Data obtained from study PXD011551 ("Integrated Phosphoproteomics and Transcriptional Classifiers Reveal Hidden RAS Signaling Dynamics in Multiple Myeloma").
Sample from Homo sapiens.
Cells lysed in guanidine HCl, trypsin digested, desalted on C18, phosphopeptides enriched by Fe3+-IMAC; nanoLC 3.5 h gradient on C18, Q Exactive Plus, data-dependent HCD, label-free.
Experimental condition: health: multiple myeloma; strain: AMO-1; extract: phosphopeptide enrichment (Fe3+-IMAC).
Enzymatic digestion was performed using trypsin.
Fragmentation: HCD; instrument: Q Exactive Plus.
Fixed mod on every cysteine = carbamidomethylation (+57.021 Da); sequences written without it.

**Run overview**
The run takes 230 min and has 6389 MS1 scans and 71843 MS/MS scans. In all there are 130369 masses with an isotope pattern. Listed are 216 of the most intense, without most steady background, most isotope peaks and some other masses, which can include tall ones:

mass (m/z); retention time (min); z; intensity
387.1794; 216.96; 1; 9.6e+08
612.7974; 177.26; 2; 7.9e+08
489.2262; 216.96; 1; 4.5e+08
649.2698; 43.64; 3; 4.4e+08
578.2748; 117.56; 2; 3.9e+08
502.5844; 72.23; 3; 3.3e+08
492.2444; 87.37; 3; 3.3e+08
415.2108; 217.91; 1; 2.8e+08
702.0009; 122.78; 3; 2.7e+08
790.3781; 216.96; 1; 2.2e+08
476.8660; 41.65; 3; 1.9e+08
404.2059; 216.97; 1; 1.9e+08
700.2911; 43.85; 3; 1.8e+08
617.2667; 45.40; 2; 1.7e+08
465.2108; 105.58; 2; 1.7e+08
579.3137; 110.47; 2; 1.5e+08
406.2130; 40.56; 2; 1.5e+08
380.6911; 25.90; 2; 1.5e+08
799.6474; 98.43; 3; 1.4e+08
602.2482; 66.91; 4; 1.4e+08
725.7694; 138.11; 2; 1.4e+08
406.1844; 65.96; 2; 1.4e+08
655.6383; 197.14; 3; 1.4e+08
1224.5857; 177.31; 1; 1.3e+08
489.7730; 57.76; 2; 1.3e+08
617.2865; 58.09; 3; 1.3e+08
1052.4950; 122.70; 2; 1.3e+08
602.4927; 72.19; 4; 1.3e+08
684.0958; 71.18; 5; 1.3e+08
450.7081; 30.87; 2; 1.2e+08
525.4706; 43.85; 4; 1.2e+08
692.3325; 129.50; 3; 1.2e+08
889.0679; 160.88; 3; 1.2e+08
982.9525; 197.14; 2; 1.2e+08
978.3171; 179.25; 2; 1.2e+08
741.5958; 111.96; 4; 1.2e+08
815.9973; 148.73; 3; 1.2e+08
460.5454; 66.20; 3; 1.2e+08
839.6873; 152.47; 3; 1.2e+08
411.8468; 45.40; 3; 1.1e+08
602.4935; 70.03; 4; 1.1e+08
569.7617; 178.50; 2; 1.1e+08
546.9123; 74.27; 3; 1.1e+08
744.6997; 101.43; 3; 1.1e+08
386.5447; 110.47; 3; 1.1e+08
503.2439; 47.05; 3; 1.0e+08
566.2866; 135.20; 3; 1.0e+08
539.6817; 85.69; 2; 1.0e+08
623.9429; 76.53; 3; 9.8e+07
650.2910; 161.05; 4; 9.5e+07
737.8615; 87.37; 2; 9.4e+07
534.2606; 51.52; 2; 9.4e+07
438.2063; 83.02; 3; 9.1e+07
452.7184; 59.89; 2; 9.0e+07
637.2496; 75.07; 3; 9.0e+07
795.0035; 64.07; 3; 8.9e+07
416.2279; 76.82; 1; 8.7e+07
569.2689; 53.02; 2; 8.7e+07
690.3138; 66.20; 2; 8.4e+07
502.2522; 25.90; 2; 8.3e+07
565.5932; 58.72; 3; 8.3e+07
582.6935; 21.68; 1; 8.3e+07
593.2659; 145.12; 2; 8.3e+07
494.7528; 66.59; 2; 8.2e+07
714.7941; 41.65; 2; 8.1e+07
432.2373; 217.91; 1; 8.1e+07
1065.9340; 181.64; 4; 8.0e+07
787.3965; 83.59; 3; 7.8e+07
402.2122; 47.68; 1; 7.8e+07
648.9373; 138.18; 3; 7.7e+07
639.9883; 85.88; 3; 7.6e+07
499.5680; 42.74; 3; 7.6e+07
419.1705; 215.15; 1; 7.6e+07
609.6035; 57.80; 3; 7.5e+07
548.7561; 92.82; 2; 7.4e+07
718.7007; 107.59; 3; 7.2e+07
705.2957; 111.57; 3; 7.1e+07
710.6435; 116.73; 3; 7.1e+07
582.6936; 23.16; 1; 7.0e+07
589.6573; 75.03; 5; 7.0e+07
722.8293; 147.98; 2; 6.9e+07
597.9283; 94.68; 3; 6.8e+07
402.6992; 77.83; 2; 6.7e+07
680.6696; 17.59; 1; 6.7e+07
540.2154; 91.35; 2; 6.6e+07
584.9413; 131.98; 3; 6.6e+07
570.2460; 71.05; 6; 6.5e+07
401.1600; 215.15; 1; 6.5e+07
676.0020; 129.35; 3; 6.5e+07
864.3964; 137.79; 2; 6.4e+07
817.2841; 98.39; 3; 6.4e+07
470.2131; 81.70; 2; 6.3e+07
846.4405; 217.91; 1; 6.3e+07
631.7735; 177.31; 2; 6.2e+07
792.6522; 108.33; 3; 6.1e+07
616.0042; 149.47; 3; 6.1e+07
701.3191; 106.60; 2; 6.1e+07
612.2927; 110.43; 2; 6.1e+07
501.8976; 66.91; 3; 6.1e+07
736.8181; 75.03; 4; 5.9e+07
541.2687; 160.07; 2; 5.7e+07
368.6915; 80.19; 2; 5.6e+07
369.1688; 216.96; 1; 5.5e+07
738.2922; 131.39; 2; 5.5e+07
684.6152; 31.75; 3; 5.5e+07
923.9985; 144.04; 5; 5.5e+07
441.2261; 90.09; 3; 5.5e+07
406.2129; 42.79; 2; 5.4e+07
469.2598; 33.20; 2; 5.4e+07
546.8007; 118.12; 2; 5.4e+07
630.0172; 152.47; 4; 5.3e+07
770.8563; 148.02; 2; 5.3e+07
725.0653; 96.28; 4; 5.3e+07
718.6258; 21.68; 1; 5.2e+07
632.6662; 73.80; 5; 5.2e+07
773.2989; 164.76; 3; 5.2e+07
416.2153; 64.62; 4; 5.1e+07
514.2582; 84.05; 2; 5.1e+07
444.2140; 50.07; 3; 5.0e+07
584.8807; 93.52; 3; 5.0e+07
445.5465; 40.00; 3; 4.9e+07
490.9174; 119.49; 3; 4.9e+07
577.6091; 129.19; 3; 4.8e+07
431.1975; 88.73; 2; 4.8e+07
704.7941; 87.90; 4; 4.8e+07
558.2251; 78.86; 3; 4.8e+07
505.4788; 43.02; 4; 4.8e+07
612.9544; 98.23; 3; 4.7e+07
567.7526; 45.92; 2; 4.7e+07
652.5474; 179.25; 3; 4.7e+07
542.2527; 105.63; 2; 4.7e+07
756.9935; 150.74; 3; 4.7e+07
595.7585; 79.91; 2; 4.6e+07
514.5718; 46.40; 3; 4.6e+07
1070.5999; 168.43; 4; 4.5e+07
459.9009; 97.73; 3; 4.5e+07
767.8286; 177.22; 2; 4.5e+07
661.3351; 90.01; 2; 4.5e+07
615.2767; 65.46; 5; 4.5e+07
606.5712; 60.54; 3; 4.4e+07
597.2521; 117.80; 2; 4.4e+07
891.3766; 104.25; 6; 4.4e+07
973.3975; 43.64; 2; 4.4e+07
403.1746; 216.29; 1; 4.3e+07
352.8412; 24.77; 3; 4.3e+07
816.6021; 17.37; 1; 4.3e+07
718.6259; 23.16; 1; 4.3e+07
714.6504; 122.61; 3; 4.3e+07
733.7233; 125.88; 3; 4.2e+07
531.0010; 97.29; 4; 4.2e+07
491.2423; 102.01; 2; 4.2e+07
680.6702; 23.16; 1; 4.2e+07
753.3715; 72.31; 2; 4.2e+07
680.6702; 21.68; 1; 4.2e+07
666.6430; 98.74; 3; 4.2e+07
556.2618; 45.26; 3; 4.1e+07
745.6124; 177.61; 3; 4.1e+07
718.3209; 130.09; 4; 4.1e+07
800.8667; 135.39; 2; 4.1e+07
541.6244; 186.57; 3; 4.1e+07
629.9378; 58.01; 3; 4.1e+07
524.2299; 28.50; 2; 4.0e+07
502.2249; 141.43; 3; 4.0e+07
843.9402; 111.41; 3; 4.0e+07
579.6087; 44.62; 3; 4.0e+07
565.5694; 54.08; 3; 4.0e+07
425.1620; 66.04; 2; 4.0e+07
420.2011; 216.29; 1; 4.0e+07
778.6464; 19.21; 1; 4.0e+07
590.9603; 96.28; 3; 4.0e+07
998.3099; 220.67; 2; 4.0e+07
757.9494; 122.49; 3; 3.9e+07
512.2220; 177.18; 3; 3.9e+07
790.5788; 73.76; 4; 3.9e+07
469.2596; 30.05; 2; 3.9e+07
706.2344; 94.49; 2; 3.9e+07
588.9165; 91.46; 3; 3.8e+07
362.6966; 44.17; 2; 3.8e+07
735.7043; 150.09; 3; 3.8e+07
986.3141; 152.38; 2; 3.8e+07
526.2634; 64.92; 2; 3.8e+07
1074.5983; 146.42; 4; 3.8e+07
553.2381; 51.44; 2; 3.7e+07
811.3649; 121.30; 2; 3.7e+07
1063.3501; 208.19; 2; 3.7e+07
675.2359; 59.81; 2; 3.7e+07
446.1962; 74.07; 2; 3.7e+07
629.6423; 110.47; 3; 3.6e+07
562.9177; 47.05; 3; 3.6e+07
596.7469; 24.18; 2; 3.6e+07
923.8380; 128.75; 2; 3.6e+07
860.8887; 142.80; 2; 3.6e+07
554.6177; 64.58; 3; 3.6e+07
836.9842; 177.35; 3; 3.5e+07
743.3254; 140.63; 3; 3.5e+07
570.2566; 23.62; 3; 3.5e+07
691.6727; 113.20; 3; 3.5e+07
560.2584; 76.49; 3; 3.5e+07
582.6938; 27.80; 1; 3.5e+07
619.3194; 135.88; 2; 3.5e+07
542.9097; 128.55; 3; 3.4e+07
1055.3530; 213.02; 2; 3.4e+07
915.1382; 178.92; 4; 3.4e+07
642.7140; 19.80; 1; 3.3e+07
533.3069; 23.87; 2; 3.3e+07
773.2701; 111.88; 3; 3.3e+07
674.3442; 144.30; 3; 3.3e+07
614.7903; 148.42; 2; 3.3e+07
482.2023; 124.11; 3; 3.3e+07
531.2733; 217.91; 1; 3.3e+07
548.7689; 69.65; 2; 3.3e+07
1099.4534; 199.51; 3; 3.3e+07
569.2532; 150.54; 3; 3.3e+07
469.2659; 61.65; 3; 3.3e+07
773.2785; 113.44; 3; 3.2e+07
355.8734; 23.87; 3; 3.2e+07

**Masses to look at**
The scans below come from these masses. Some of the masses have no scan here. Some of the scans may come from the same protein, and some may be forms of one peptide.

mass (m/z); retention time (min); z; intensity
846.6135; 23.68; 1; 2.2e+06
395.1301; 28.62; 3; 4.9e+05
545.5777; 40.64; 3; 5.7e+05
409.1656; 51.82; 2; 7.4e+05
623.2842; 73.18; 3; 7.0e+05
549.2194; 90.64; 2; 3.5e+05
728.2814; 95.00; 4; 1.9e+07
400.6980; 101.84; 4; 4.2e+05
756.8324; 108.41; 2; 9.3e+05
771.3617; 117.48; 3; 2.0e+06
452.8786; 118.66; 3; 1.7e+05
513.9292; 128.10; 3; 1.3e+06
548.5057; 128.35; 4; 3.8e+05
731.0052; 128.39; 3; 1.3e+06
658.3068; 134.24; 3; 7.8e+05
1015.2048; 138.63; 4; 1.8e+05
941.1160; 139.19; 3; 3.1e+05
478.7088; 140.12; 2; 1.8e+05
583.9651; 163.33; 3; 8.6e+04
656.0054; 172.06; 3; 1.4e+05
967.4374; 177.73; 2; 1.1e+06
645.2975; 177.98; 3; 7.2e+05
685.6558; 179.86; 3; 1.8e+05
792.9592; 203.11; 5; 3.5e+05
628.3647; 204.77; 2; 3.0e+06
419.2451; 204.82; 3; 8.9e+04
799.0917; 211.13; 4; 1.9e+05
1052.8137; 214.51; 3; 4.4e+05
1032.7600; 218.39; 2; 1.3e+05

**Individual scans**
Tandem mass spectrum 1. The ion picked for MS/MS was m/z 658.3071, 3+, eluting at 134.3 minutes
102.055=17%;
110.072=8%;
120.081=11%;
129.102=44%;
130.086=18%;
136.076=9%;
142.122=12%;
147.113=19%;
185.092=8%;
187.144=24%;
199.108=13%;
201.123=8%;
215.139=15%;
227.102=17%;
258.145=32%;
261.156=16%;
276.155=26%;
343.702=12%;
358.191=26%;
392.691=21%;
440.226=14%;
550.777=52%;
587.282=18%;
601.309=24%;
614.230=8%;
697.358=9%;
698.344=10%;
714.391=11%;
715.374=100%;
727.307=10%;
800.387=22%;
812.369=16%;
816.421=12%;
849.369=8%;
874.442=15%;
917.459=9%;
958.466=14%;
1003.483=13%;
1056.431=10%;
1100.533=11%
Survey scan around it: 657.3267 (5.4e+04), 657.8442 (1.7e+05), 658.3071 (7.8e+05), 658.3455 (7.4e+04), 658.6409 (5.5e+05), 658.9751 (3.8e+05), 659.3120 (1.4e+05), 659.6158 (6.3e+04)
Possible peptides: {"LDRS[+79.9663]FLEDTTPARDEK": "90%"}
Protein: Rab-like protein 6 (RABL6, Q3YEC7)
Peaks accounted for:
102.055	immonium E
120.081	immonium F
129.102	y1-H2O+
130.086	y1-NH3+
147.113	y1+
199.108	internal-TP
201.123	a2+
258.145	y2-H2O+
276.155	y2+
358.191	y6++
440.226	internal-PARD
601.309	b5-H3PO4+
697.358	y6-H2O+
698.344	y6-NH3+
714.391	b6-H3PO4+
715.374	y6+
800.387	b14-H3PO4++
812.369	b6+
816.421	y7+
958.466	b8-H3PO4+
1056.431	b8+

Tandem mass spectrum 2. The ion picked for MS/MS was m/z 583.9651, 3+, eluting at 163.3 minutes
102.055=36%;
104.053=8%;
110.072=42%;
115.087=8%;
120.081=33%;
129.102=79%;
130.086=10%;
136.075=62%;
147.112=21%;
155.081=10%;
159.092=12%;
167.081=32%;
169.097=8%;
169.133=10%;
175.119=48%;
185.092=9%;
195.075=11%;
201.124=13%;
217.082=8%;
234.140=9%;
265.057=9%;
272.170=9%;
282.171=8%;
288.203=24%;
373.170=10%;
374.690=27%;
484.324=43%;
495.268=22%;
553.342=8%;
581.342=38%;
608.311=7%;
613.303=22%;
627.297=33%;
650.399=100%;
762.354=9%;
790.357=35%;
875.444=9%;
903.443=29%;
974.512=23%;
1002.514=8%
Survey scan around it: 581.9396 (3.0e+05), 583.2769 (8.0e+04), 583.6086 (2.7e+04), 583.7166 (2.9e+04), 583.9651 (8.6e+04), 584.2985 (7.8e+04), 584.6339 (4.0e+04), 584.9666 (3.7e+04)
Possible peptides: {"NRNQNYLVPS[+79.9663]PVLR": "99%"}
Protein: Zinc finger protein 639 (ZNF639, Q9UID6)
Peaks accounted for:
136.075	immonium Y
175.119	y1+
265.057	internal-PS[+79.9663]
288.203	y2+
374.690	y6++
484.324	y4+
553.342	y5-H3PO4+
627.297	b5+
650.399	y6-H3PO4+
790.357	b6+
875.444	p++
903.443	b7+
974.512	a8+
1002.514	b8+

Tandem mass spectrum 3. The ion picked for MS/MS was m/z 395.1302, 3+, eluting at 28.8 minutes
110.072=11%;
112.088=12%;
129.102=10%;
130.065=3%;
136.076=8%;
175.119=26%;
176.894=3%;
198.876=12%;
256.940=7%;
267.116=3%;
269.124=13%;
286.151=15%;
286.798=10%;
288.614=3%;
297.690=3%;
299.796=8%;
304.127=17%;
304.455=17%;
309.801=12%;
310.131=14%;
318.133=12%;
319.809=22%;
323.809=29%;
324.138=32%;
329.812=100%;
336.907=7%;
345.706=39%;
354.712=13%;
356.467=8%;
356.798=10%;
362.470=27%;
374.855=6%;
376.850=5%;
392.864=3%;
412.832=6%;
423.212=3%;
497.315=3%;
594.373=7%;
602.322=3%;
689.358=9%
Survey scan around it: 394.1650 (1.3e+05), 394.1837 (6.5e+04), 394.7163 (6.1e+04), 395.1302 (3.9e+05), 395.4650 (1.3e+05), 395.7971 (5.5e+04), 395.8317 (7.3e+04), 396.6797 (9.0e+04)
Possible peptides: no confident match

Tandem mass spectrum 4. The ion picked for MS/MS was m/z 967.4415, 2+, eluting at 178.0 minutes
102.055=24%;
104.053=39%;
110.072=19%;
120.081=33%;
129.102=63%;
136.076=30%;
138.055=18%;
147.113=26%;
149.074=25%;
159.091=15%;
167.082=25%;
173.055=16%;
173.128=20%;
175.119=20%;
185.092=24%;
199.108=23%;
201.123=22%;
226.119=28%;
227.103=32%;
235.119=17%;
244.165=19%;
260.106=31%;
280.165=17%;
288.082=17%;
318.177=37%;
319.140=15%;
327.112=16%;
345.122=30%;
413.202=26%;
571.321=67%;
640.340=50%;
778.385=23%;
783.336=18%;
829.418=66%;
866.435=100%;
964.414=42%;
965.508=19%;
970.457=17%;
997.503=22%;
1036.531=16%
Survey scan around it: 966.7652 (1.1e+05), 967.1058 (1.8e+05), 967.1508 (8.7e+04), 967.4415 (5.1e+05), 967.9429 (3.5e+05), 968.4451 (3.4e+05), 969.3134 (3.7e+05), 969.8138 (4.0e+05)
Possible peptides: {"CPSLDNLAVPES[+79.9663]PGVGGGK": "90%"}
Protein: Histone-lysine N-methyltransferase 2D (KMT2D, O14686)
Peaks accounted for:
102.055	immonium E
129.102	y1-H2O+
147.113	y1+
318.177	y4+
327.112	b3-H2O+
345.122	b3+
413.202	internal-PSLD
571.321	y7+
640.340	y8-H3PO4+
783.336	b7-NH3+
866.435	y10-H3PO4+
964.414	y10+
965.508	y11-H3PO4+
970.457	b9+

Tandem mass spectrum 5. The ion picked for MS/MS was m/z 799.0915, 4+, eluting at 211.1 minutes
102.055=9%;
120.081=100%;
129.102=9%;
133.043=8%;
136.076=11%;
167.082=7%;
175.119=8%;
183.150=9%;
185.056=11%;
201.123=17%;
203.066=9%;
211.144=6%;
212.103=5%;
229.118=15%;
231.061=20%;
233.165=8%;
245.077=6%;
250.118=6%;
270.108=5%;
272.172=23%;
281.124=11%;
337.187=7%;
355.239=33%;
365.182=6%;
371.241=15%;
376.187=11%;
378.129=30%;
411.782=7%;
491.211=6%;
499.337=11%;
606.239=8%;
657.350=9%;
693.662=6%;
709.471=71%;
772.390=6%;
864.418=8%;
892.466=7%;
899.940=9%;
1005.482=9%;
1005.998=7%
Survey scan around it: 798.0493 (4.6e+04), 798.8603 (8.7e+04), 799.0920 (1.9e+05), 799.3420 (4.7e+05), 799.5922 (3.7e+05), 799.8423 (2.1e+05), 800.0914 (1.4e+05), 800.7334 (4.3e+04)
Possible peptides: {"DDFLDLAES[+79.9663]PNAS[+79.9663]DTECSDEIPLKVPR": "90%", "DDFLDLAES[+79.9663]PNASDT[+79.9663]ECSDEIPLKVPR": "5%"}
The site of the modification is ambiguous.
Protein: GRAM domain-containing protein 4 (GRAMD4, Q6IC98)
Peaks accounted for, taking the likeliest candidate:
102.055	immonium E
120.081	immonium F
133.043	immonium C(cam)
175.119	y1+
183.150	internal-IP-CO
201.123	internal-LD-CO
203.066	a2+
211.144	internal-IP
212.103	internal-PN
229.118	internal-LD
231.061	b2+
245.077	internal-DE
272.172	y2+
355.239	y6++
371.241	y3+
376.187	internal-DFL
378.129	b3+
411.782	y7++
491.211	b4+
499.337	y4+
606.239	b5+
657.350	y11++
709.471	y6+
772.390	y13++
864.418	y15-H3PO4++
899.940	y16-H3PO4++
1005.482	y18-H3PO4++

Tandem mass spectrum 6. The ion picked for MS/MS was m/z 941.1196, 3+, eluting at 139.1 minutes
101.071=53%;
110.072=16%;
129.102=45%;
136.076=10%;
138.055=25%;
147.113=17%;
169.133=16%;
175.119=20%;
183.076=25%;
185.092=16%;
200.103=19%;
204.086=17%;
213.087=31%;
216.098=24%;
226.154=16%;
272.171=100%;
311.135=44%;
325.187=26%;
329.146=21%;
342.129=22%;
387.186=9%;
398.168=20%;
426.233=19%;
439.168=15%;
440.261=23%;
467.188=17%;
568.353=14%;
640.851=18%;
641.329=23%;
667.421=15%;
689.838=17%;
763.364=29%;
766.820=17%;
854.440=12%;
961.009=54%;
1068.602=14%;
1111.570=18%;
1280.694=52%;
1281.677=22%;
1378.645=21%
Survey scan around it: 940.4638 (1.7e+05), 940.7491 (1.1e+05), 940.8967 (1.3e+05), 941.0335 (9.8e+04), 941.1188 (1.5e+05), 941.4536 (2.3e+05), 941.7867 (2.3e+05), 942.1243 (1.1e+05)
Possible peptides: {"EAQSSQATPVQTSQPDSSNIVKVS[+79.9663]PR": "90%"}
Protein: Isoform 2 of 5'-3' exoribonuclease 1 (XRN1, Q8IZH2-2) (or a close relative)
Peaks accounted for:
101.071	immonium Q
175.119	y1+
183.076	b2-H2O+
185.092	internal-PD-CO
200.103	internal-AQ
213.087	internal-PD
216.098	internal-QS
272.171	y2+
311.135	b3-H2O+
325.187	internal-PVQ
329.146	b3+
398.168	b4-H2O+
426.233	internal-TPVQ
439.168	y3+
440.261	y4-H3PO4+
568.353	y5-H3PO4+
640.851	y12-H3PO4++
641.329	internal-PVQTSQ
667.421	y6-H3PO4+
689.838	y12++
961.009	y18-H3PO4++
1280.694	y12-H3PO4+

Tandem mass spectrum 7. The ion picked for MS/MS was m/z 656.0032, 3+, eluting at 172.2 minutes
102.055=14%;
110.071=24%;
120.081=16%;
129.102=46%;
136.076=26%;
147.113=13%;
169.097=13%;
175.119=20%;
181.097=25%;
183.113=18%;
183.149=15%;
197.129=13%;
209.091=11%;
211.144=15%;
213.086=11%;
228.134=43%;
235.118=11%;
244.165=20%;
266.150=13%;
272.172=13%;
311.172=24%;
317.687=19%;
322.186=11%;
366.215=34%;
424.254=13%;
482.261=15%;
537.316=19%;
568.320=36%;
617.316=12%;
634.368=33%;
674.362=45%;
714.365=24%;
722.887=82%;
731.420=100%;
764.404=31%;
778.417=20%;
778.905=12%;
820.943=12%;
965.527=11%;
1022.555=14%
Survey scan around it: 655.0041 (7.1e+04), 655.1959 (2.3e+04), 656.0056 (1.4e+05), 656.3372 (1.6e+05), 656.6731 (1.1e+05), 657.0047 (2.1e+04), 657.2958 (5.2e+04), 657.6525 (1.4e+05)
Possible peptides: {"AGVLT[+79.9663]PPDLGPHPPPPAPR": "99%"}
Protein: Protein capicua homolog (CIC, Q96RK0)
Peaks accounted for:
110.071	immonium H
169.097	internal-PA
175.119	y1+
213.086	internal-PD
228.134	b3+
235.118	internal-PH
266.150	internal-PPA
272.172	y2+
317.687	y6++
366.215	y7++
424.254	b5-H3PO4+
537.316	y5+
568.320	y11++
634.368	y6+
674.362	y13++
722.887	y14++
731.420	y7+
764.404	y15-H3PO4++
820.943	y16-H3PO4++
965.527	y9+
1022.555	y10+

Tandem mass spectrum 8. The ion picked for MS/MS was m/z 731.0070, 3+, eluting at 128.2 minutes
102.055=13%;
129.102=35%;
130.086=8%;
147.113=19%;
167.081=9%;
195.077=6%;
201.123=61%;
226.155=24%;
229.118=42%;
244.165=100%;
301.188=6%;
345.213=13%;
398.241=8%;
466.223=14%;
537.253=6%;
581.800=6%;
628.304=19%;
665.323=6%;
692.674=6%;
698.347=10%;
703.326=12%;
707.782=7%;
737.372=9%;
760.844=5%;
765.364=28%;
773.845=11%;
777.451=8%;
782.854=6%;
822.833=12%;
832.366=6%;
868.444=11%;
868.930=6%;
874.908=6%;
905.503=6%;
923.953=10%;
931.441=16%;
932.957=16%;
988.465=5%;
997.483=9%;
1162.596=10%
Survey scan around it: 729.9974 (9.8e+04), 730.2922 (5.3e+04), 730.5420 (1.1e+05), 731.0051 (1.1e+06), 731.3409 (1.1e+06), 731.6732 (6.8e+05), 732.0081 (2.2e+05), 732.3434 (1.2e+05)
Possible peptides: {"VEEGGRHPS[+79.9663]PCQFTIATPK": "99%"}
Protein: Histone-lysine N-methyltransferase 2D (KMT2D, O14686)
Peaks accounted for:
102.055	immonium E
129.102	y1-H2O+
130.086	y1-NH3+
147.113	y1+
201.123	a2+
226.155	y2-H2O+
229.118	b2+
244.165	y2+
345.213	y3+
398.241	y4-H2O+
466.223	b9-H3PO4++
581.800	y10++
628.304	b6+
698.347	p-H3PO4+++
707.782	b12++
737.372	a7+
765.364	b7+
773.845	y13-NH3++
777.451	y7+
782.854	b14-H3PO4++
822.833	b14-H2O++
868.444	y16-H3PO4++
874.908	b16-H3PO4++
905.503	y8+
931.441	b9-H3PO4+
932.957	y17-H3PO4++
997.483	y18-H3PO4++
1162.596	y10+

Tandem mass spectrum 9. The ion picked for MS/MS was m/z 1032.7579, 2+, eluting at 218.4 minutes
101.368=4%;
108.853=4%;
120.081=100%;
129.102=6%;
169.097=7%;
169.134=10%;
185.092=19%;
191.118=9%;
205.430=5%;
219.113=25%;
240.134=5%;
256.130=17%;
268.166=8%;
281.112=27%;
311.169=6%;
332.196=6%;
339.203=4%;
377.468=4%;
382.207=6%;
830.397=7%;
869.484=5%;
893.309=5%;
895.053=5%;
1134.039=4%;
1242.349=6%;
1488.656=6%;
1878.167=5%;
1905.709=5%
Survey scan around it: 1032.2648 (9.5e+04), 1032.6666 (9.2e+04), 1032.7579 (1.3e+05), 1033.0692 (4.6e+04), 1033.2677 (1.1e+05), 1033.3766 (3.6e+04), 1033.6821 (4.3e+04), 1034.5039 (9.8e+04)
Possible peptides: not identified

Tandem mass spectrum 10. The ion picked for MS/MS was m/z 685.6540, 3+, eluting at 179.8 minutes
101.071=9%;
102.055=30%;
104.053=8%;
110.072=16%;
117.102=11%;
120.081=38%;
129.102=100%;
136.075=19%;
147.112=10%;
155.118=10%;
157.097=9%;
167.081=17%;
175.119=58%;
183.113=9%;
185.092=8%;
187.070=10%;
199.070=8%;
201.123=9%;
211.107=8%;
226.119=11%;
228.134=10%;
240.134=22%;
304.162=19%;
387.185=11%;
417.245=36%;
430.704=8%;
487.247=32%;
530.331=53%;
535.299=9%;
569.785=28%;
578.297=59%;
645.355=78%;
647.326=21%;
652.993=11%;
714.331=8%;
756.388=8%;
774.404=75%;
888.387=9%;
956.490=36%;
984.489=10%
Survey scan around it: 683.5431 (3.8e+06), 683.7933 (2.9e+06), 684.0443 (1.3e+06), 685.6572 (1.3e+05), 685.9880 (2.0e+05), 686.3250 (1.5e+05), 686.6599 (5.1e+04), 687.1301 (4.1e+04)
Possible peptides: {"KEEKEDEIS[+79.9663]LEDLIER": "99%"}
Protein: Zinc finger CCCH domain-containing protein 15 (ZC3H15, Q8WU90)
Peaks accounted for:
102.055	immonium E
175.119	y1+
185.092	b3-H2O++
240.134	b2-H2O+
304.162	y2+
387.185	b3+
417.245	y3+
530.331	y4+
535.299	y9-H3PO4++
645.355	y5+
652.993	p-H3PO4+++
714.331	b12-H3PO4++
756.388	y6-H2O+
774.404	y6+
888.387	b7+
956.490	y8-H3PO4+

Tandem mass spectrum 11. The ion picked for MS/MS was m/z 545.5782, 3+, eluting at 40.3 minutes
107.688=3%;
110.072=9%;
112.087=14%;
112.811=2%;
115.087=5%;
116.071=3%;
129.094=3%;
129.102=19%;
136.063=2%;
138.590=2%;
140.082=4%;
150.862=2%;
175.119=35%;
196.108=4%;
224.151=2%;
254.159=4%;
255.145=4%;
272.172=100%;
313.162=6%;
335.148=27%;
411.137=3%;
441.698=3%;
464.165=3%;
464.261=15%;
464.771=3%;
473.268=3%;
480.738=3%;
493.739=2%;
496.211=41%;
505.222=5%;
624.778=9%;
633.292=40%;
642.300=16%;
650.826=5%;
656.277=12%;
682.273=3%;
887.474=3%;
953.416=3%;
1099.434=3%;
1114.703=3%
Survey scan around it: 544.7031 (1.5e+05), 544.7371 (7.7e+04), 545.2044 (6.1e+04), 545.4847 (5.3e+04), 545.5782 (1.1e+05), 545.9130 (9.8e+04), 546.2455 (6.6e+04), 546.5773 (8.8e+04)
Possible peptides: {"SRS[+79.9663]PNRFDAHDPR": "65%", "S[+79.9663]RSPNRFDAHDPR": "25%"}
The site of the modification is ambiguous.
Protein: Msx2-interacting protein (SPEN, Q96T58)
Peaks accounted for, taking the likeliest candidate:
110.072	immonium H
112.087	immonium R-NH3
175.119	y1+
254.159	y2-H2O+
255.145	y2-NH3+
272.172	y2+
313.162	b3-H3PO4+
411.137	b3+
624.778	b10++
633.292	b11-H3PO4++
682.273	b11++

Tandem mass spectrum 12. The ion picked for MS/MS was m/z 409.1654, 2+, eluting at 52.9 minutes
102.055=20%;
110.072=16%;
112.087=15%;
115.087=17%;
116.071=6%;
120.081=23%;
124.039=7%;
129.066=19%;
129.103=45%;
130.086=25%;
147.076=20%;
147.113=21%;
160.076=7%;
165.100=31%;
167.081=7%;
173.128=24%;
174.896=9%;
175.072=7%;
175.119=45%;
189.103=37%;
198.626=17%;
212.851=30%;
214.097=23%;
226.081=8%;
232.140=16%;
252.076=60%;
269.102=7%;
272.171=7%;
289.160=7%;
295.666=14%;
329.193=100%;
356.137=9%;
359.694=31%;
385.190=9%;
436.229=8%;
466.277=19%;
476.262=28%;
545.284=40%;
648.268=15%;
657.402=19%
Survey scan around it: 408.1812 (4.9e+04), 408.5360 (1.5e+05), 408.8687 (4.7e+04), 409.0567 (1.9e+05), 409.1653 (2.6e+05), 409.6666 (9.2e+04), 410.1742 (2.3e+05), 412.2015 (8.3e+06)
Possible peptides: {"SSS[+79.9663]FPGR": "98%"}
Protein: Histone-lysine N-methyltransferase 2D (KMT2D, O14686)
Peaks accounted for:
112.087	immonium R-NH3
120.081	immonium F
147.076	a2+
175.072	b2+
175.119	y1+
232.140	y2+
329.193	y3+
476.262	y4+
545.284	y5-H3PO4+

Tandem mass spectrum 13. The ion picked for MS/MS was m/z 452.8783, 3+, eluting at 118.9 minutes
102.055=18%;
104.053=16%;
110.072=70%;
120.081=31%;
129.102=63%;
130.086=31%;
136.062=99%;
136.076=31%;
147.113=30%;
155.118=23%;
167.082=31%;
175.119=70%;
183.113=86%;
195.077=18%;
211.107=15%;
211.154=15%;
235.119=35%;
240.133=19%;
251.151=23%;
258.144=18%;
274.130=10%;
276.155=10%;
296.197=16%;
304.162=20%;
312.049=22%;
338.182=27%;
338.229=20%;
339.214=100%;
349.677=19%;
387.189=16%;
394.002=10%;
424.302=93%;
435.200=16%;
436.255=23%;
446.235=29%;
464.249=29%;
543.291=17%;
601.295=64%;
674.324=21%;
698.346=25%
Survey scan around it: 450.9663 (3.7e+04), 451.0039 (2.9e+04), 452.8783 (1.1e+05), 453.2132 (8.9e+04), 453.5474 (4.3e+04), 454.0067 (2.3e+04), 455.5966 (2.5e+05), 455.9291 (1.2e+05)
Possible peptides: {"SS[+79.9663]PPLPPPAEER": "60%", "S[+79.9663]SPPLPPPAEER": "25%"}
The site of the modification is ambiguous.
Protein: Protein capicua homolog (CIC, Q96RK0)
Peaks accounted for, taking the likeliest candidate:
102.055	immonium E
175.119	y1+
304.162	y2+
349.677	y6++
446.235	y8-NH3++
464.249	b5-H3PO4+
543.291	y10-NH3++
601.295	y5+
698.346	y6+

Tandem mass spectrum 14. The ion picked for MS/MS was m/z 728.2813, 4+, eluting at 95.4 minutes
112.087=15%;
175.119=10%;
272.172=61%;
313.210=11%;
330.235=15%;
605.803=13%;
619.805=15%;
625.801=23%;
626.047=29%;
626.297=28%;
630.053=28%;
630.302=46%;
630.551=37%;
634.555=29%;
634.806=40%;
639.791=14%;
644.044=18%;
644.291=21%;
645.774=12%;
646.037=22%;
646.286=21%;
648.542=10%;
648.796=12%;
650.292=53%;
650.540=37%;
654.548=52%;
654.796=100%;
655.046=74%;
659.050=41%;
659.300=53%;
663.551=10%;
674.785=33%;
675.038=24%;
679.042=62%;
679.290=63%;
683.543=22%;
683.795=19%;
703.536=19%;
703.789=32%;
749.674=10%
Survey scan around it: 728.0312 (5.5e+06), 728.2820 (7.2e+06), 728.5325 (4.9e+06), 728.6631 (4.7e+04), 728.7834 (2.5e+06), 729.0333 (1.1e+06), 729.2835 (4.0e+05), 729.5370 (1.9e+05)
Possible peptides: no reliable match

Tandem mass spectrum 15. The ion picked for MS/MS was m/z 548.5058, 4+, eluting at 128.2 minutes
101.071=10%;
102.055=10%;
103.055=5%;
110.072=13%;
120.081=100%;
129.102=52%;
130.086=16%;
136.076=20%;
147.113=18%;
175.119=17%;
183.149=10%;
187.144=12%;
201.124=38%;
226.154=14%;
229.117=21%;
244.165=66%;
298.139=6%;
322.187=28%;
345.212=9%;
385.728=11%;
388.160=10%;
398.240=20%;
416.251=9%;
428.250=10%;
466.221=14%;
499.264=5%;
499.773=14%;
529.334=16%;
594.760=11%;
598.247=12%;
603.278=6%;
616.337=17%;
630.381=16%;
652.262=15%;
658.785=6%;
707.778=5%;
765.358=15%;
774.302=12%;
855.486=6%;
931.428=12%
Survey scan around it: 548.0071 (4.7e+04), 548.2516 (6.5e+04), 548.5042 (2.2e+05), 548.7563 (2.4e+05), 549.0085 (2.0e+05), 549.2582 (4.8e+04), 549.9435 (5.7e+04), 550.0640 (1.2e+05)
Same neutral mass as scan 8, in a different charge state and at about the same time. The peaks in common include that scan's b2+, b7+, b12++, y1+, y2+ and y3+.
Possible peptides: {"VEEGGRHPS[+79.9663]PCQFTIATPK": "99%"}
Protein: Histone-lysine N-methyltransferase 2D (KMT2D, O14686)
Peaks accounted for:
101.071	immonium Q
102.055	immonium E
110.072	immonium H
120.081	immonium F
129.102	y1-H2O+
130.086	y1-NH3+
147.113	y1+
201.124	a2+
226.154	y2-H2O+
229.117	b2+
244.165	y2+
345.212	y3+
398.240	y4-H2O+
416.251	y4+
466.221	b9-H3PO4++
529.334	y5+
594.760	b11-H3PO4++
630.381	y6+
658.785	b12-H3PO4++
707.778	b12++
765.358	b7+
931.428	b9-H3PO4+

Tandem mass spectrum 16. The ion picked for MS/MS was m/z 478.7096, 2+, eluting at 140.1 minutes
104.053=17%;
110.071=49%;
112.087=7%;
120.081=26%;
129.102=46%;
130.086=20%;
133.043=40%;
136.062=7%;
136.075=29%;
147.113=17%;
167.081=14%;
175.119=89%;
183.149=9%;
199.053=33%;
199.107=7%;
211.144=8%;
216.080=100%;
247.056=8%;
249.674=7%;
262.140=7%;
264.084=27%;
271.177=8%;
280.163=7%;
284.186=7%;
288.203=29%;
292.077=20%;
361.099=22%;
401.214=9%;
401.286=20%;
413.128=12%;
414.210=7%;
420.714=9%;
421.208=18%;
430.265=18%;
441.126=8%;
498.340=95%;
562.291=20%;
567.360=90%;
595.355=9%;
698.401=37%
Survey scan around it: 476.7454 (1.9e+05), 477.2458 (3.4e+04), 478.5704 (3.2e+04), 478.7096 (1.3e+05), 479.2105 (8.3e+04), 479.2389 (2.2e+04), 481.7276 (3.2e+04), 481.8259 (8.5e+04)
Possible peptides: {"CMS[+79.9663]PLLR": "99%"}
Protein: Integrator complex subunit 6 (INTS6, Q9UL03)
Peaks accounted for:
104.053	immonium M
112.087	immonium R-NH3
133.043	a1+
175.119	y1+
183.149	internal-PL-CO
211.144	internal-PL
249.674	y4++
264.084	a2+
271.177	y2-NH3+
284.186	y5-H3PO4++
288.203	y2+
292.077	b2+
361.099	b3-H3PO4+
401.286	y3+
498.340	y4+
567.360	y5-H3PO4+
698.401	y6-H3PO4+

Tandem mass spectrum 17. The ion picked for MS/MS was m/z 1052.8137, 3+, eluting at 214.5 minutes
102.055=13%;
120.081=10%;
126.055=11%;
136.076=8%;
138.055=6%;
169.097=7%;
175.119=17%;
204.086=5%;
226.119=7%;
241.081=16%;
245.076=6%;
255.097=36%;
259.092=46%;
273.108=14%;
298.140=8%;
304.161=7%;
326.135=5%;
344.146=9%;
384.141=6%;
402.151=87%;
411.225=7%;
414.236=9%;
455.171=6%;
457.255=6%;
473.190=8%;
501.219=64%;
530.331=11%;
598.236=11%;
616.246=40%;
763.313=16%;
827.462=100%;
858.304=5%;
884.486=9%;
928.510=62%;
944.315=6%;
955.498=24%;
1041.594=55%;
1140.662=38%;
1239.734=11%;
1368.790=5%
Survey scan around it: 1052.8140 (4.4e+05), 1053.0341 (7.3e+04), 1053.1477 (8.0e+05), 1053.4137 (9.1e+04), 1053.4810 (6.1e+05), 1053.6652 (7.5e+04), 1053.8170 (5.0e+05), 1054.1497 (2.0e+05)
Possible peptides: {"[+42.0106]-TEEVDFLGQDS[+79.9663]DGGSEEVVLTPAELIER": "50%", "[+42.0106]-TEEVDFLGQDSDGGS[+79.9663]EEVVLTPAELIER": "45%"}
The site of the modification is ambiguous.
Protein: DNA replication complex GINS protein SLD5 (GINS4, Q9BRT9)
Peaks accounted for, taking the likeliest candidate:
102.055	immonium E
120.081	immonium F
169.097	internal-PA
175.119	y1+
241.081	internal-EE-H2O
255.097	b2-H2O+
259.092	internal-EE
273.108	b2+
298.140	internal-PAE
304.161	y2+
326.135	internal-EVD-H2O
344.146	internal-EVD
384.141	b3-H2O+
402.151	b3+
411.225	internal-PAEL
414.236	y7++
473.190	internal-EEVD
501.219	b4+
530.331	y4+
598.236	b5-H2O+
616.246	b5+
763.313	b6+
827.462	y7+
928.510	y8+
1041.594	y9+
1140.662	y10+
1239.734	y11+

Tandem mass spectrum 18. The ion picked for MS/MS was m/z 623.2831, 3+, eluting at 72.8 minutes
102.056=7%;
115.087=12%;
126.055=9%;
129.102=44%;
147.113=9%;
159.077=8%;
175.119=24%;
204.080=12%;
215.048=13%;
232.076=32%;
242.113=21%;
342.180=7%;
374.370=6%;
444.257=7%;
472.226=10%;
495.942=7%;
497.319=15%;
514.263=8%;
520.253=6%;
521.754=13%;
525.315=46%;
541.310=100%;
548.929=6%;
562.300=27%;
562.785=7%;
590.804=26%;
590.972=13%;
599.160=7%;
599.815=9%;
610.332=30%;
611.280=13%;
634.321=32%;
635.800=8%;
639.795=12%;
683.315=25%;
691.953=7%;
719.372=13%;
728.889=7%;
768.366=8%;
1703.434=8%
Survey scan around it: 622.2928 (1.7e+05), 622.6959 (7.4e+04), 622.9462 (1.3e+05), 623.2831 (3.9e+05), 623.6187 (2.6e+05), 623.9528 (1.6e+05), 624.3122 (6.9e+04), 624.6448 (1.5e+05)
Possible peptides: {"ACTGLSGPGSGSKS[+79.9663]PPATR": "95%"}
Protein: Protein capicua homolog (CIC, Q96RK0)
Peaks accounted for:
159.077	internal-TG
175.119	y1+
204.080	a2+
232.076	b2+
242.113	internal-SGP
444.257	y4+
514.263	internal-PGSGSK
541.310	y5+
562.300	y12-H3PO4++
590.804	y13-H3PO4++
610.332	y6-H3PO4+
611.280	y12++
634.321	y14-H3PO4++
639.795	y13++
683.315	y14++
719.372	y16-H3PO4++
768.366	y16++

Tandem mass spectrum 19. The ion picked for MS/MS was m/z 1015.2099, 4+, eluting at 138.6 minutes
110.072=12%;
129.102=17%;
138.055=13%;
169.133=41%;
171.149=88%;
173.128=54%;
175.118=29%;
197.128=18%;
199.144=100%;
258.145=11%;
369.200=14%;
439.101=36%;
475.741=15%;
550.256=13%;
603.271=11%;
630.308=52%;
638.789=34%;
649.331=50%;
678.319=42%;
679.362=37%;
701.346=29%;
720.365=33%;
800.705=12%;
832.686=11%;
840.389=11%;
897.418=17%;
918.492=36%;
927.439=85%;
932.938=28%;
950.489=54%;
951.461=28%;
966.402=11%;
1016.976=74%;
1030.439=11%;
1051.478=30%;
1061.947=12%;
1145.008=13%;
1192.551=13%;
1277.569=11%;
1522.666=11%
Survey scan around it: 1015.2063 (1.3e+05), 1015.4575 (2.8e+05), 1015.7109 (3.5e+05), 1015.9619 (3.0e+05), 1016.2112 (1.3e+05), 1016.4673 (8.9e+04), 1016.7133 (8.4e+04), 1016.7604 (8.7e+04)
Possible peptides: {"VVAPVESHVPESNQAQGES[+79.9663]PAANEGTTVQHPEAPQEEK": "85%", "VVAPVESHVPES[+79.9663]NQAQGESPAANEGTTVQHPEAPQEEK": "5%"}
The site of the modification is ambiguous.
Protein: Msx2-interacting protein (SPEN, Q96T58)
Peaks accounted for, taking the likeliest candidate:
110.072	immonium H
129.102	y1-H2O+
169.133	internal-PV-CO
171.149	a2+
197.128	internal-PV
199.144	b2+
258.145	y2-H2O+
550.256	internal-PVESH
630.308	y5+
649.331	internal-PVESHV
678.319	y19+++
701.346	y6+
840.389	y15++
897.418	y16++
918.492	b9+
927.439	y8+
932.938	y17++
1016.976	y19++
1051.478	y20-H3PO4++
1192.551	y10+

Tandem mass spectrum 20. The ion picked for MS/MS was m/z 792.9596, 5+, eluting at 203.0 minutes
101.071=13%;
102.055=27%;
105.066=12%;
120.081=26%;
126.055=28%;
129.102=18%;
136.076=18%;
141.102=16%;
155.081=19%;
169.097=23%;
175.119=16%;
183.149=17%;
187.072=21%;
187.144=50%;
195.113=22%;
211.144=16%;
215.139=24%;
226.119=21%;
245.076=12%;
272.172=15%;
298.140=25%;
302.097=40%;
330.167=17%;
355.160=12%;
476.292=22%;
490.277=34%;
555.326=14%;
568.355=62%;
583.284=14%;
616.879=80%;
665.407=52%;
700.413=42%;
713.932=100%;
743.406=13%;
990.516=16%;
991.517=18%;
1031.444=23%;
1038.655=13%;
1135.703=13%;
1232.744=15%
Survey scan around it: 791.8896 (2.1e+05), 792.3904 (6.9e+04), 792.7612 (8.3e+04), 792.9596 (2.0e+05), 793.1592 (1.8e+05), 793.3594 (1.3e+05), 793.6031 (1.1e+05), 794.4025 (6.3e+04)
Possible peptides: {"ADDFPVRDDPS[+79.9663]DVT[+79.9663]DEDEGPAEPPPPPKLPLPAFR as its M+2 isotope": "90%"}
Protein: Rab-like protein 6 (RABL6, Q3YEC7)
Peaks accounted for:
102.055	immonium E
120.081	immonium F
141.102	internal-PA-CO
155.081	internal-GP
169.097	internal-PA
175.119	y1+
183.149	internal-LP-CO
187.072	b2+
195.113	internal-PP
211.144	internal-LP
226.119	internal-GPA
245.076	internal-DE
298.140	internal-PAE
302.097	b3+
355.160	internal-EGPA
476.292	y13+++
490.277	y4+
568.355	y10++
583.284	internal-PVRDD
616.879	y11++
665.407	y12++
700.413	y6+
713.932	y13++
1031.444	b9+
1038.655	y9+
1135.703	y10+
1232.744	y11+

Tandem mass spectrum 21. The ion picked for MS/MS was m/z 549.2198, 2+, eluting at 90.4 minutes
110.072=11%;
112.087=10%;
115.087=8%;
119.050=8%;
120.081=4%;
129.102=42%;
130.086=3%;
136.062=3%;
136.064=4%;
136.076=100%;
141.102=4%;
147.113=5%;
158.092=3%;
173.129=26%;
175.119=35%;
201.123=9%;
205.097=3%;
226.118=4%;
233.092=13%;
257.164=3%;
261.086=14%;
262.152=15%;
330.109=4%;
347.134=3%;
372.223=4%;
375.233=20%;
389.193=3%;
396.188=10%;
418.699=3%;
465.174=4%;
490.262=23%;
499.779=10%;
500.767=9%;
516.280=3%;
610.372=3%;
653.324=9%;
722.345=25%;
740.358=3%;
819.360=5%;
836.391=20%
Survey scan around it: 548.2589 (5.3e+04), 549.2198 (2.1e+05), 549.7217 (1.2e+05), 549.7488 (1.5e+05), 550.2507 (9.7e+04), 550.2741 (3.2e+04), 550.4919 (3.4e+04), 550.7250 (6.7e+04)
Possible peptides: {"YNS[+79.9663]YDISR": "99%"}
Protein: DENN domain-containing protein 5B (DENND5B, Q6ZUT9)
Peaks accounted for:
112.087	immonium R-NH3
136.076	immonium Y
158.092	y1-NH3+
173.129	internal-IS-CO
175.119	y1+
201.123	internal-IS
261.086	b2-NH3+
262.152	y2+
347.134	b3-H3PO4+
375.233	y3+
418.699	y7-H3PO4++
490.262	y4+
653.324	y5+
722.345	y6-H3PO4+
836.391	y7-H3PO4+

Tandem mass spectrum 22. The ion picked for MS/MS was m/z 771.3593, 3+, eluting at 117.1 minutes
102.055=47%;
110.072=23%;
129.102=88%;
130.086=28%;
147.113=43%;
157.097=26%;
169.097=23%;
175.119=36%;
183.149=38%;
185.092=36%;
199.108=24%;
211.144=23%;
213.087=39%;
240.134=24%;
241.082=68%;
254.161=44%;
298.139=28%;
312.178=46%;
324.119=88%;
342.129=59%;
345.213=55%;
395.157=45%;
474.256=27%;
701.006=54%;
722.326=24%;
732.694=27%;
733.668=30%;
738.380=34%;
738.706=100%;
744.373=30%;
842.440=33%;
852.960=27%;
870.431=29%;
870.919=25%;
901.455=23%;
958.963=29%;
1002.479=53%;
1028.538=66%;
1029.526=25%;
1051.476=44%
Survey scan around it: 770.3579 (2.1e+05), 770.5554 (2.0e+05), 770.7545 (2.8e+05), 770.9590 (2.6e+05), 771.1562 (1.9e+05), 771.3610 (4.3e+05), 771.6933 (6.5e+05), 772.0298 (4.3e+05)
Possible peptides: {"IPSTENSSQEISVEERT[+79.9663]PTK": "75%", "IPSTENSSQEIS[+79.9663]VEERTPTK": "15%"}
The site of the modification is ambiguous.
Protein: Msx2-interacting protein (SPEN, Q96T58)
Peaks accounted for, taking the likeliest candidate:
102.055	immonium E
129.102	y1-H2O+
130.086	y1-NH3+
147.113	y1+
183.149	a2+
211.144	b2+
345.213	y3+
733.668	y19+++
738.706	p-H3PO4+++
842.440	y7-H3PO4+
958.963	y17-H3PO4++
1002.479	y18-H3PO4++
1028.538	y9-H3PO4+
1051.476	y18++

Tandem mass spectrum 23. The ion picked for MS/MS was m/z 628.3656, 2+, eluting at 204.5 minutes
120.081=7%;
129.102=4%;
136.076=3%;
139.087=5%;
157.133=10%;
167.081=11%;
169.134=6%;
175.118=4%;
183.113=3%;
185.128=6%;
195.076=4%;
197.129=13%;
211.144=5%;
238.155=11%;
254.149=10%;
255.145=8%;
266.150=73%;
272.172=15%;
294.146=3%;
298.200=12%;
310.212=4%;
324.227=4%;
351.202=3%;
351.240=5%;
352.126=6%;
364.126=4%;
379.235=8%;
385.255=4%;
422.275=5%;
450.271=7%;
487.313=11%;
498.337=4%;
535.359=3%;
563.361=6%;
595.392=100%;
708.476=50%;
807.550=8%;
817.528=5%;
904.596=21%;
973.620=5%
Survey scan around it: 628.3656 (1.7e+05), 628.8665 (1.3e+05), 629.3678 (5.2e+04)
Possible peptides: {"ALS[+79.9663]PVIPLIPR": "99%"}
Protein: Histone-lysine N-methyltransferase 2D (KMT2D, O14686)
Peaks accounted for:
157.133	a2+
169.134	internal-PV-CO
175.118	y1+
185.128	b2+
197.129	internal-PV
211.144	internal-IP
254.149	b3-H3PO4+
255.145	y2-NH3+
272.172	y2+
298.200	y5++
310.212	internal-PVI
324.227	internal-IPL
351.202	b4-H3PO4+
352.126	b3+
364.126	internal-S[+79.9663]PV
385.255	y3+
450.271	b5-H3PO4+
487.313	y9-H3PO4++
498.337	y4+
595.392	y5+
708.476	y6+
807.550	y7+
904.596	y8+
973.620	y9-H3PO4+

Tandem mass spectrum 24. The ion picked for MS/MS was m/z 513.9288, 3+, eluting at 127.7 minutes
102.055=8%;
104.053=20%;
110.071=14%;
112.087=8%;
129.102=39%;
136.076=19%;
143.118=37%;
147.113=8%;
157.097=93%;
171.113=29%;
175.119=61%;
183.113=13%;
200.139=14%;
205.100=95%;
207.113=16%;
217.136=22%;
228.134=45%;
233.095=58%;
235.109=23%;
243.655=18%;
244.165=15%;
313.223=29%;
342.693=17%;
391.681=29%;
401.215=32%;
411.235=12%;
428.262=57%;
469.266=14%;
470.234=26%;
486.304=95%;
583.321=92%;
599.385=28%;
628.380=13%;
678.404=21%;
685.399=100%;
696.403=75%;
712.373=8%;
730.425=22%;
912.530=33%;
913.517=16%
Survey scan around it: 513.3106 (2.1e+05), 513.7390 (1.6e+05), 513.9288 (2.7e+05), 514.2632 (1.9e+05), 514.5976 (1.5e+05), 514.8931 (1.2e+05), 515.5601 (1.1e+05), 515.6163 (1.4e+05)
Possible peptides: {"RKSDS[+79.9663]GVMLPTLR": "60%", "RKS[+79.9663]DSGVMLPTLR": "30%"}
The site of the modification is ambiguous.
Protein: DENN domain-containing protein 5B (DENND5B, Q6ZUT9)
Peaks accounted for, taking the likeliest candidate:
104.053	immonium M
112.087	immonium R-NH3
175.119	y1+
243.655	y4++
470.234	b4-NH3+
486.304	y4+
599.385	y5+
712.373	b7-H3PO4+
730.425	y6+

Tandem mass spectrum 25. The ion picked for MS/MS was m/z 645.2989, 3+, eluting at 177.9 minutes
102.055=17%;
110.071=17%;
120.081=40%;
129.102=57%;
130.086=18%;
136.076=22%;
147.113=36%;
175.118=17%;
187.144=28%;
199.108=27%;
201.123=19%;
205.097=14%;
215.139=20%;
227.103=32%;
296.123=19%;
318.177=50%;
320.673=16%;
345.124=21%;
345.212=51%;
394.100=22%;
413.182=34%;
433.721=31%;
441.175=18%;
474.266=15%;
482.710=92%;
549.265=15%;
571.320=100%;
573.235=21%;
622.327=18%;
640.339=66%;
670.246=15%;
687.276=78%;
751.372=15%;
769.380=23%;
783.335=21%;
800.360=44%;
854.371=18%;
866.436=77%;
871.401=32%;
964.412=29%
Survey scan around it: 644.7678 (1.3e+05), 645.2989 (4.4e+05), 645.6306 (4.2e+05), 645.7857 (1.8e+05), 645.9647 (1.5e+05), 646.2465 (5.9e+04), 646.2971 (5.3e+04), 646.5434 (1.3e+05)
The same neutral mass as scan 4, at another charge and at about the same time. Shared peaks include that scan's b3+, y1+, y4+, y7+ and y10+.
Possible peptides: {"CPSLDNLAVPES[+79.9663]PGVGGGK": "99%"}
Protein: Histone-lysine N-methyltransferase 2D (KMT2D, O14686)
Peaks accounted for:
102.055	immonium E
129.102	y1-H2O+
130.086	y1-NH3+
147.113	y1+
199.108	internal-PE-CO
201.123	internal-SL
227.103	internal-PE
318.177	y4+
320.673	y8-H3PO4++
345.124	b3+
394.100	internal-PES[+79.9663]
433.721	y10-H3PO4++
474.266	y6+
482.710	y10++
571.320	y7+
573.235	b5+
640.339	y8-H3PO4+
670.246	b6-NH3+
687.276	b6+
769.380	y9-H3PO4+
783.335	b7-NH3+
800.360	b7+
854.371	b8-NH3+
866.436	y10-H3PO4+
871.401	b8+
964.412	y10+

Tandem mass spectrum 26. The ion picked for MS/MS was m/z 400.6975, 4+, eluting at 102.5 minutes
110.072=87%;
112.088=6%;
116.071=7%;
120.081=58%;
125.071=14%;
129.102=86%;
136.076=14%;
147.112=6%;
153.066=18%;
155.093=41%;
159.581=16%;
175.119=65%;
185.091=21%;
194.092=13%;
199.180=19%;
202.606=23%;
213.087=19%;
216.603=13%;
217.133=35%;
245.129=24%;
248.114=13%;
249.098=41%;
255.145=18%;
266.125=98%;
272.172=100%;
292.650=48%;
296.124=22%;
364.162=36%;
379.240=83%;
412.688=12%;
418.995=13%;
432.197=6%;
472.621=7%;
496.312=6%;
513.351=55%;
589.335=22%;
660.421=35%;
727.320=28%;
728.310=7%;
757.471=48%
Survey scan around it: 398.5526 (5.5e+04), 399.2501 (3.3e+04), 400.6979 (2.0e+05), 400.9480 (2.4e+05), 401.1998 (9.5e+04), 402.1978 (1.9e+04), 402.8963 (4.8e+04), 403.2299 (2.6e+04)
Possible peptides: {"HQPST[+79.9663]PDPFLKPR": "65%", "HQPS[+79.9663]TPDPFLKPR": "30%"}
The site of the modification is ambiguous.
Protein: Histone-lysine N-methyltransferase 2D (KMT2D, O14686)
Peaks accounted for, taking the likeliest candidate:
110.072	immonium H
112.088	immonium R-NH3
120.081	immonium F
175.119	y1+
185.091	internal-PS
213.087	internal-PD
216.603	b4-H2O++
217.133	internal-PF-CO
245.129	internal-PF
248.114	b2-H2O+
249.098	b2-NH3+
255.145	y2-NH3+
266.125	b2+
272.172	y2+
379.240	y6++
432.197	b4-H2O+
513.351	y4+
660.421	y5+
757.471	y6+

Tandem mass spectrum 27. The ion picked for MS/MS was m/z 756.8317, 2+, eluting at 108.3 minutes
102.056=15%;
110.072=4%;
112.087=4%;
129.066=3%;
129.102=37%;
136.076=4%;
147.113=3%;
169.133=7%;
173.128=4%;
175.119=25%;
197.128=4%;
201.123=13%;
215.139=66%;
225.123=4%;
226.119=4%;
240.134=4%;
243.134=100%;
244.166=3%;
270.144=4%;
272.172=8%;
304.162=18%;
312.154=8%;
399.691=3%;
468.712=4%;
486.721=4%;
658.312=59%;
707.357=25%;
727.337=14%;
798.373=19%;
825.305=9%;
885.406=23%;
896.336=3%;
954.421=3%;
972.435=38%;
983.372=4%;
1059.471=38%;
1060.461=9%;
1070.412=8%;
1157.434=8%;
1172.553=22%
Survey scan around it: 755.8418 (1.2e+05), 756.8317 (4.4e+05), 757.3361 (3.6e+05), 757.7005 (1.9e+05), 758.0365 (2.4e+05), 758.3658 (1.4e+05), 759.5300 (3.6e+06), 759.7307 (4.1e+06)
Possible peptides: {"LELSSSAS[+79.9663]PQEER": "99%"}
Protein: Activating molecule in BECN1-regulated autophagy protein 1 (AMBRA1, Q9C0C7)
Peaks accounted for:
102.056	immonium E
112.087	immonium R-NH3
173.128	internal-LS-CO
175.119	y1+
201.123	internal-LS
215.139	a2+
225.123	b2-H2O+
226.119	internal-PQ
243.134	b2+
304.162	y2+
399.691	y7-H3PO4++
486.721	y9-H3PO4++
658.312	y5+
727.337	y6-H3PO4+
798.373	y7-H3PO4+
825.305	y6+
885.406	y8-H3PO4+
896.336	y7+
972.435	y9-H3PO4+
983.372	y8+
1059.471	y10-H3PO4+
1070.412	y9+
1157.434	y10+
1172.553	y11-H3PO4+

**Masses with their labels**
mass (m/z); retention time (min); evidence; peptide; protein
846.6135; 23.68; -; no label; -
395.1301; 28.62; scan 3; no label; -
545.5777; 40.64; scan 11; SRS[+79.9663]PNRFDAHDPR (site uncertain); SPEN
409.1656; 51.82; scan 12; SSS[+79.9663]FPGR; KMT2D
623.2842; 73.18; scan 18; ACTGLSGPGSGSKS[+79.9663]PPATR; CIC
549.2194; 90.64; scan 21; YNS[+79.9663]YDISR; DENND5B
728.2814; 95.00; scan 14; no label; -
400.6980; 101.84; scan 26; HQPST[+79.9663]PDPFLKPR (site uncertain); KMT2D
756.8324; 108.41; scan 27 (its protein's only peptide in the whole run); LELSSSAS[+79.9663]PQEER; AMBRA1 (rests on one peptide)
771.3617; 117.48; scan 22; IPSTENSSQEISVEERT[+79.9663]PTK (site uncertain); SPEN
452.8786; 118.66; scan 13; SS[+79.9663]PPLPPPAEER (site uncertain); CIC
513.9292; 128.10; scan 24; RKSDS[+79.9663]GVMLPTLR (site uncertain); DENND5B
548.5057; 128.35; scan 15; VEEGGRHPS[+79.9663]PCQFTIATPK; KMT2D
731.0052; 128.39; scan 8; VEEGGRHPS[+79.9663]PCQFTIATPK; KMT2D
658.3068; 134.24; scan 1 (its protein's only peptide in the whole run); LDRS[+79.9663]FLEDTTPARDEK; RABL6 (rests on one peptide)
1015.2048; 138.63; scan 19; VVAPVESHVPESNQAQGES[+79.9663]PAANEGTTVQHPEAPQEEK (site uncertain); SPEN
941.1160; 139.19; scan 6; EAQSSQATPVQTSQPDSSNIVKVS[+79.9663]PR; XRN1 (or a close relative)
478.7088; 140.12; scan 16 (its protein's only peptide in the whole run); CMS[+79.9663]PLLR; INTS6 (rests on one peptide)
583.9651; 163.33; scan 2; NRNQNYLVPS[+79.9663]PVLR; ZNF639
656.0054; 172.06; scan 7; AGVLT[+79.9663]PPDLGPHPPPPAPR; CIC
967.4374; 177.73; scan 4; CPSLDNLAVPES[+79.9663]PGVGGGK; KMT2D
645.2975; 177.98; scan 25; CPSLDNLAVPES[+79.9663]PGVGGGK; KMT2D
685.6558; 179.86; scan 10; KEEKEDEIS[+79.9663]LEDLIER; ZC3H15
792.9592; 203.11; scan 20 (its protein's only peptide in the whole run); ADDFPVRDDPS[+79.9663]DVT[+79.9663]DEDEGPAEPPPPPKLPLPAFR as its M+2 isotope; RABL6 (rests on one peptide)
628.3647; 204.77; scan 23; ALS[+79.9663]PVIPLIPR; KMT2D
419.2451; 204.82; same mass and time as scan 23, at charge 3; ALS[+79.9663]PVIPLIPR; KMT2D
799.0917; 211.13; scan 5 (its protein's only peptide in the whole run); DDFLDLAES[+79.9663]PNAS[+79.9663]DTECSDEIPLKVPR (site uncertain); GRAMD4 (rests on one peptide)
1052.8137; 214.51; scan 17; [+42.0106]-TEEVDFLGQDS[+79.9663]DGGSEEVVLTPAELIER (site uncertain); GINS4
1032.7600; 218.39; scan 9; no label; -

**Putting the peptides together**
- Scans 1 and 20: 2 peptides of Rab-like protein 6 (RABL6, Q3YEC7). These scans cover residues 399-414 and 586-620 of its 729 residues.
- Scans 4, 8, 12, 15, 23, 25 and 26: 5 peptides of Histone-lysine N-methyltransferase 2D (KMT2D, O14686). These scans cover residues 1305-1311, 2236-2267, 3122-3140 and 4736-4746 of its 5537 residues.
- Scans 7, 13 and 18: 3 peptides of Protein capicua homolog (CIC, Q96RK0). These scans cover residues 7-25, 670-688 and 2154-2165 of its 2517 residues.
- Scans 11, 19 and 22: 3 peptides of Msx2-interacting protein (SPEN, Q96T58). These scans cover residues 188-200, 2348-2385 and 2405-2424 of its 3664 residues.
- Scans 21 and 24: 2 peptides of DENN domain-containing protein 5B (DENND5B, Q6ZUT9). These scans cover residues 176-183 and 831-843 of its 1274 residues.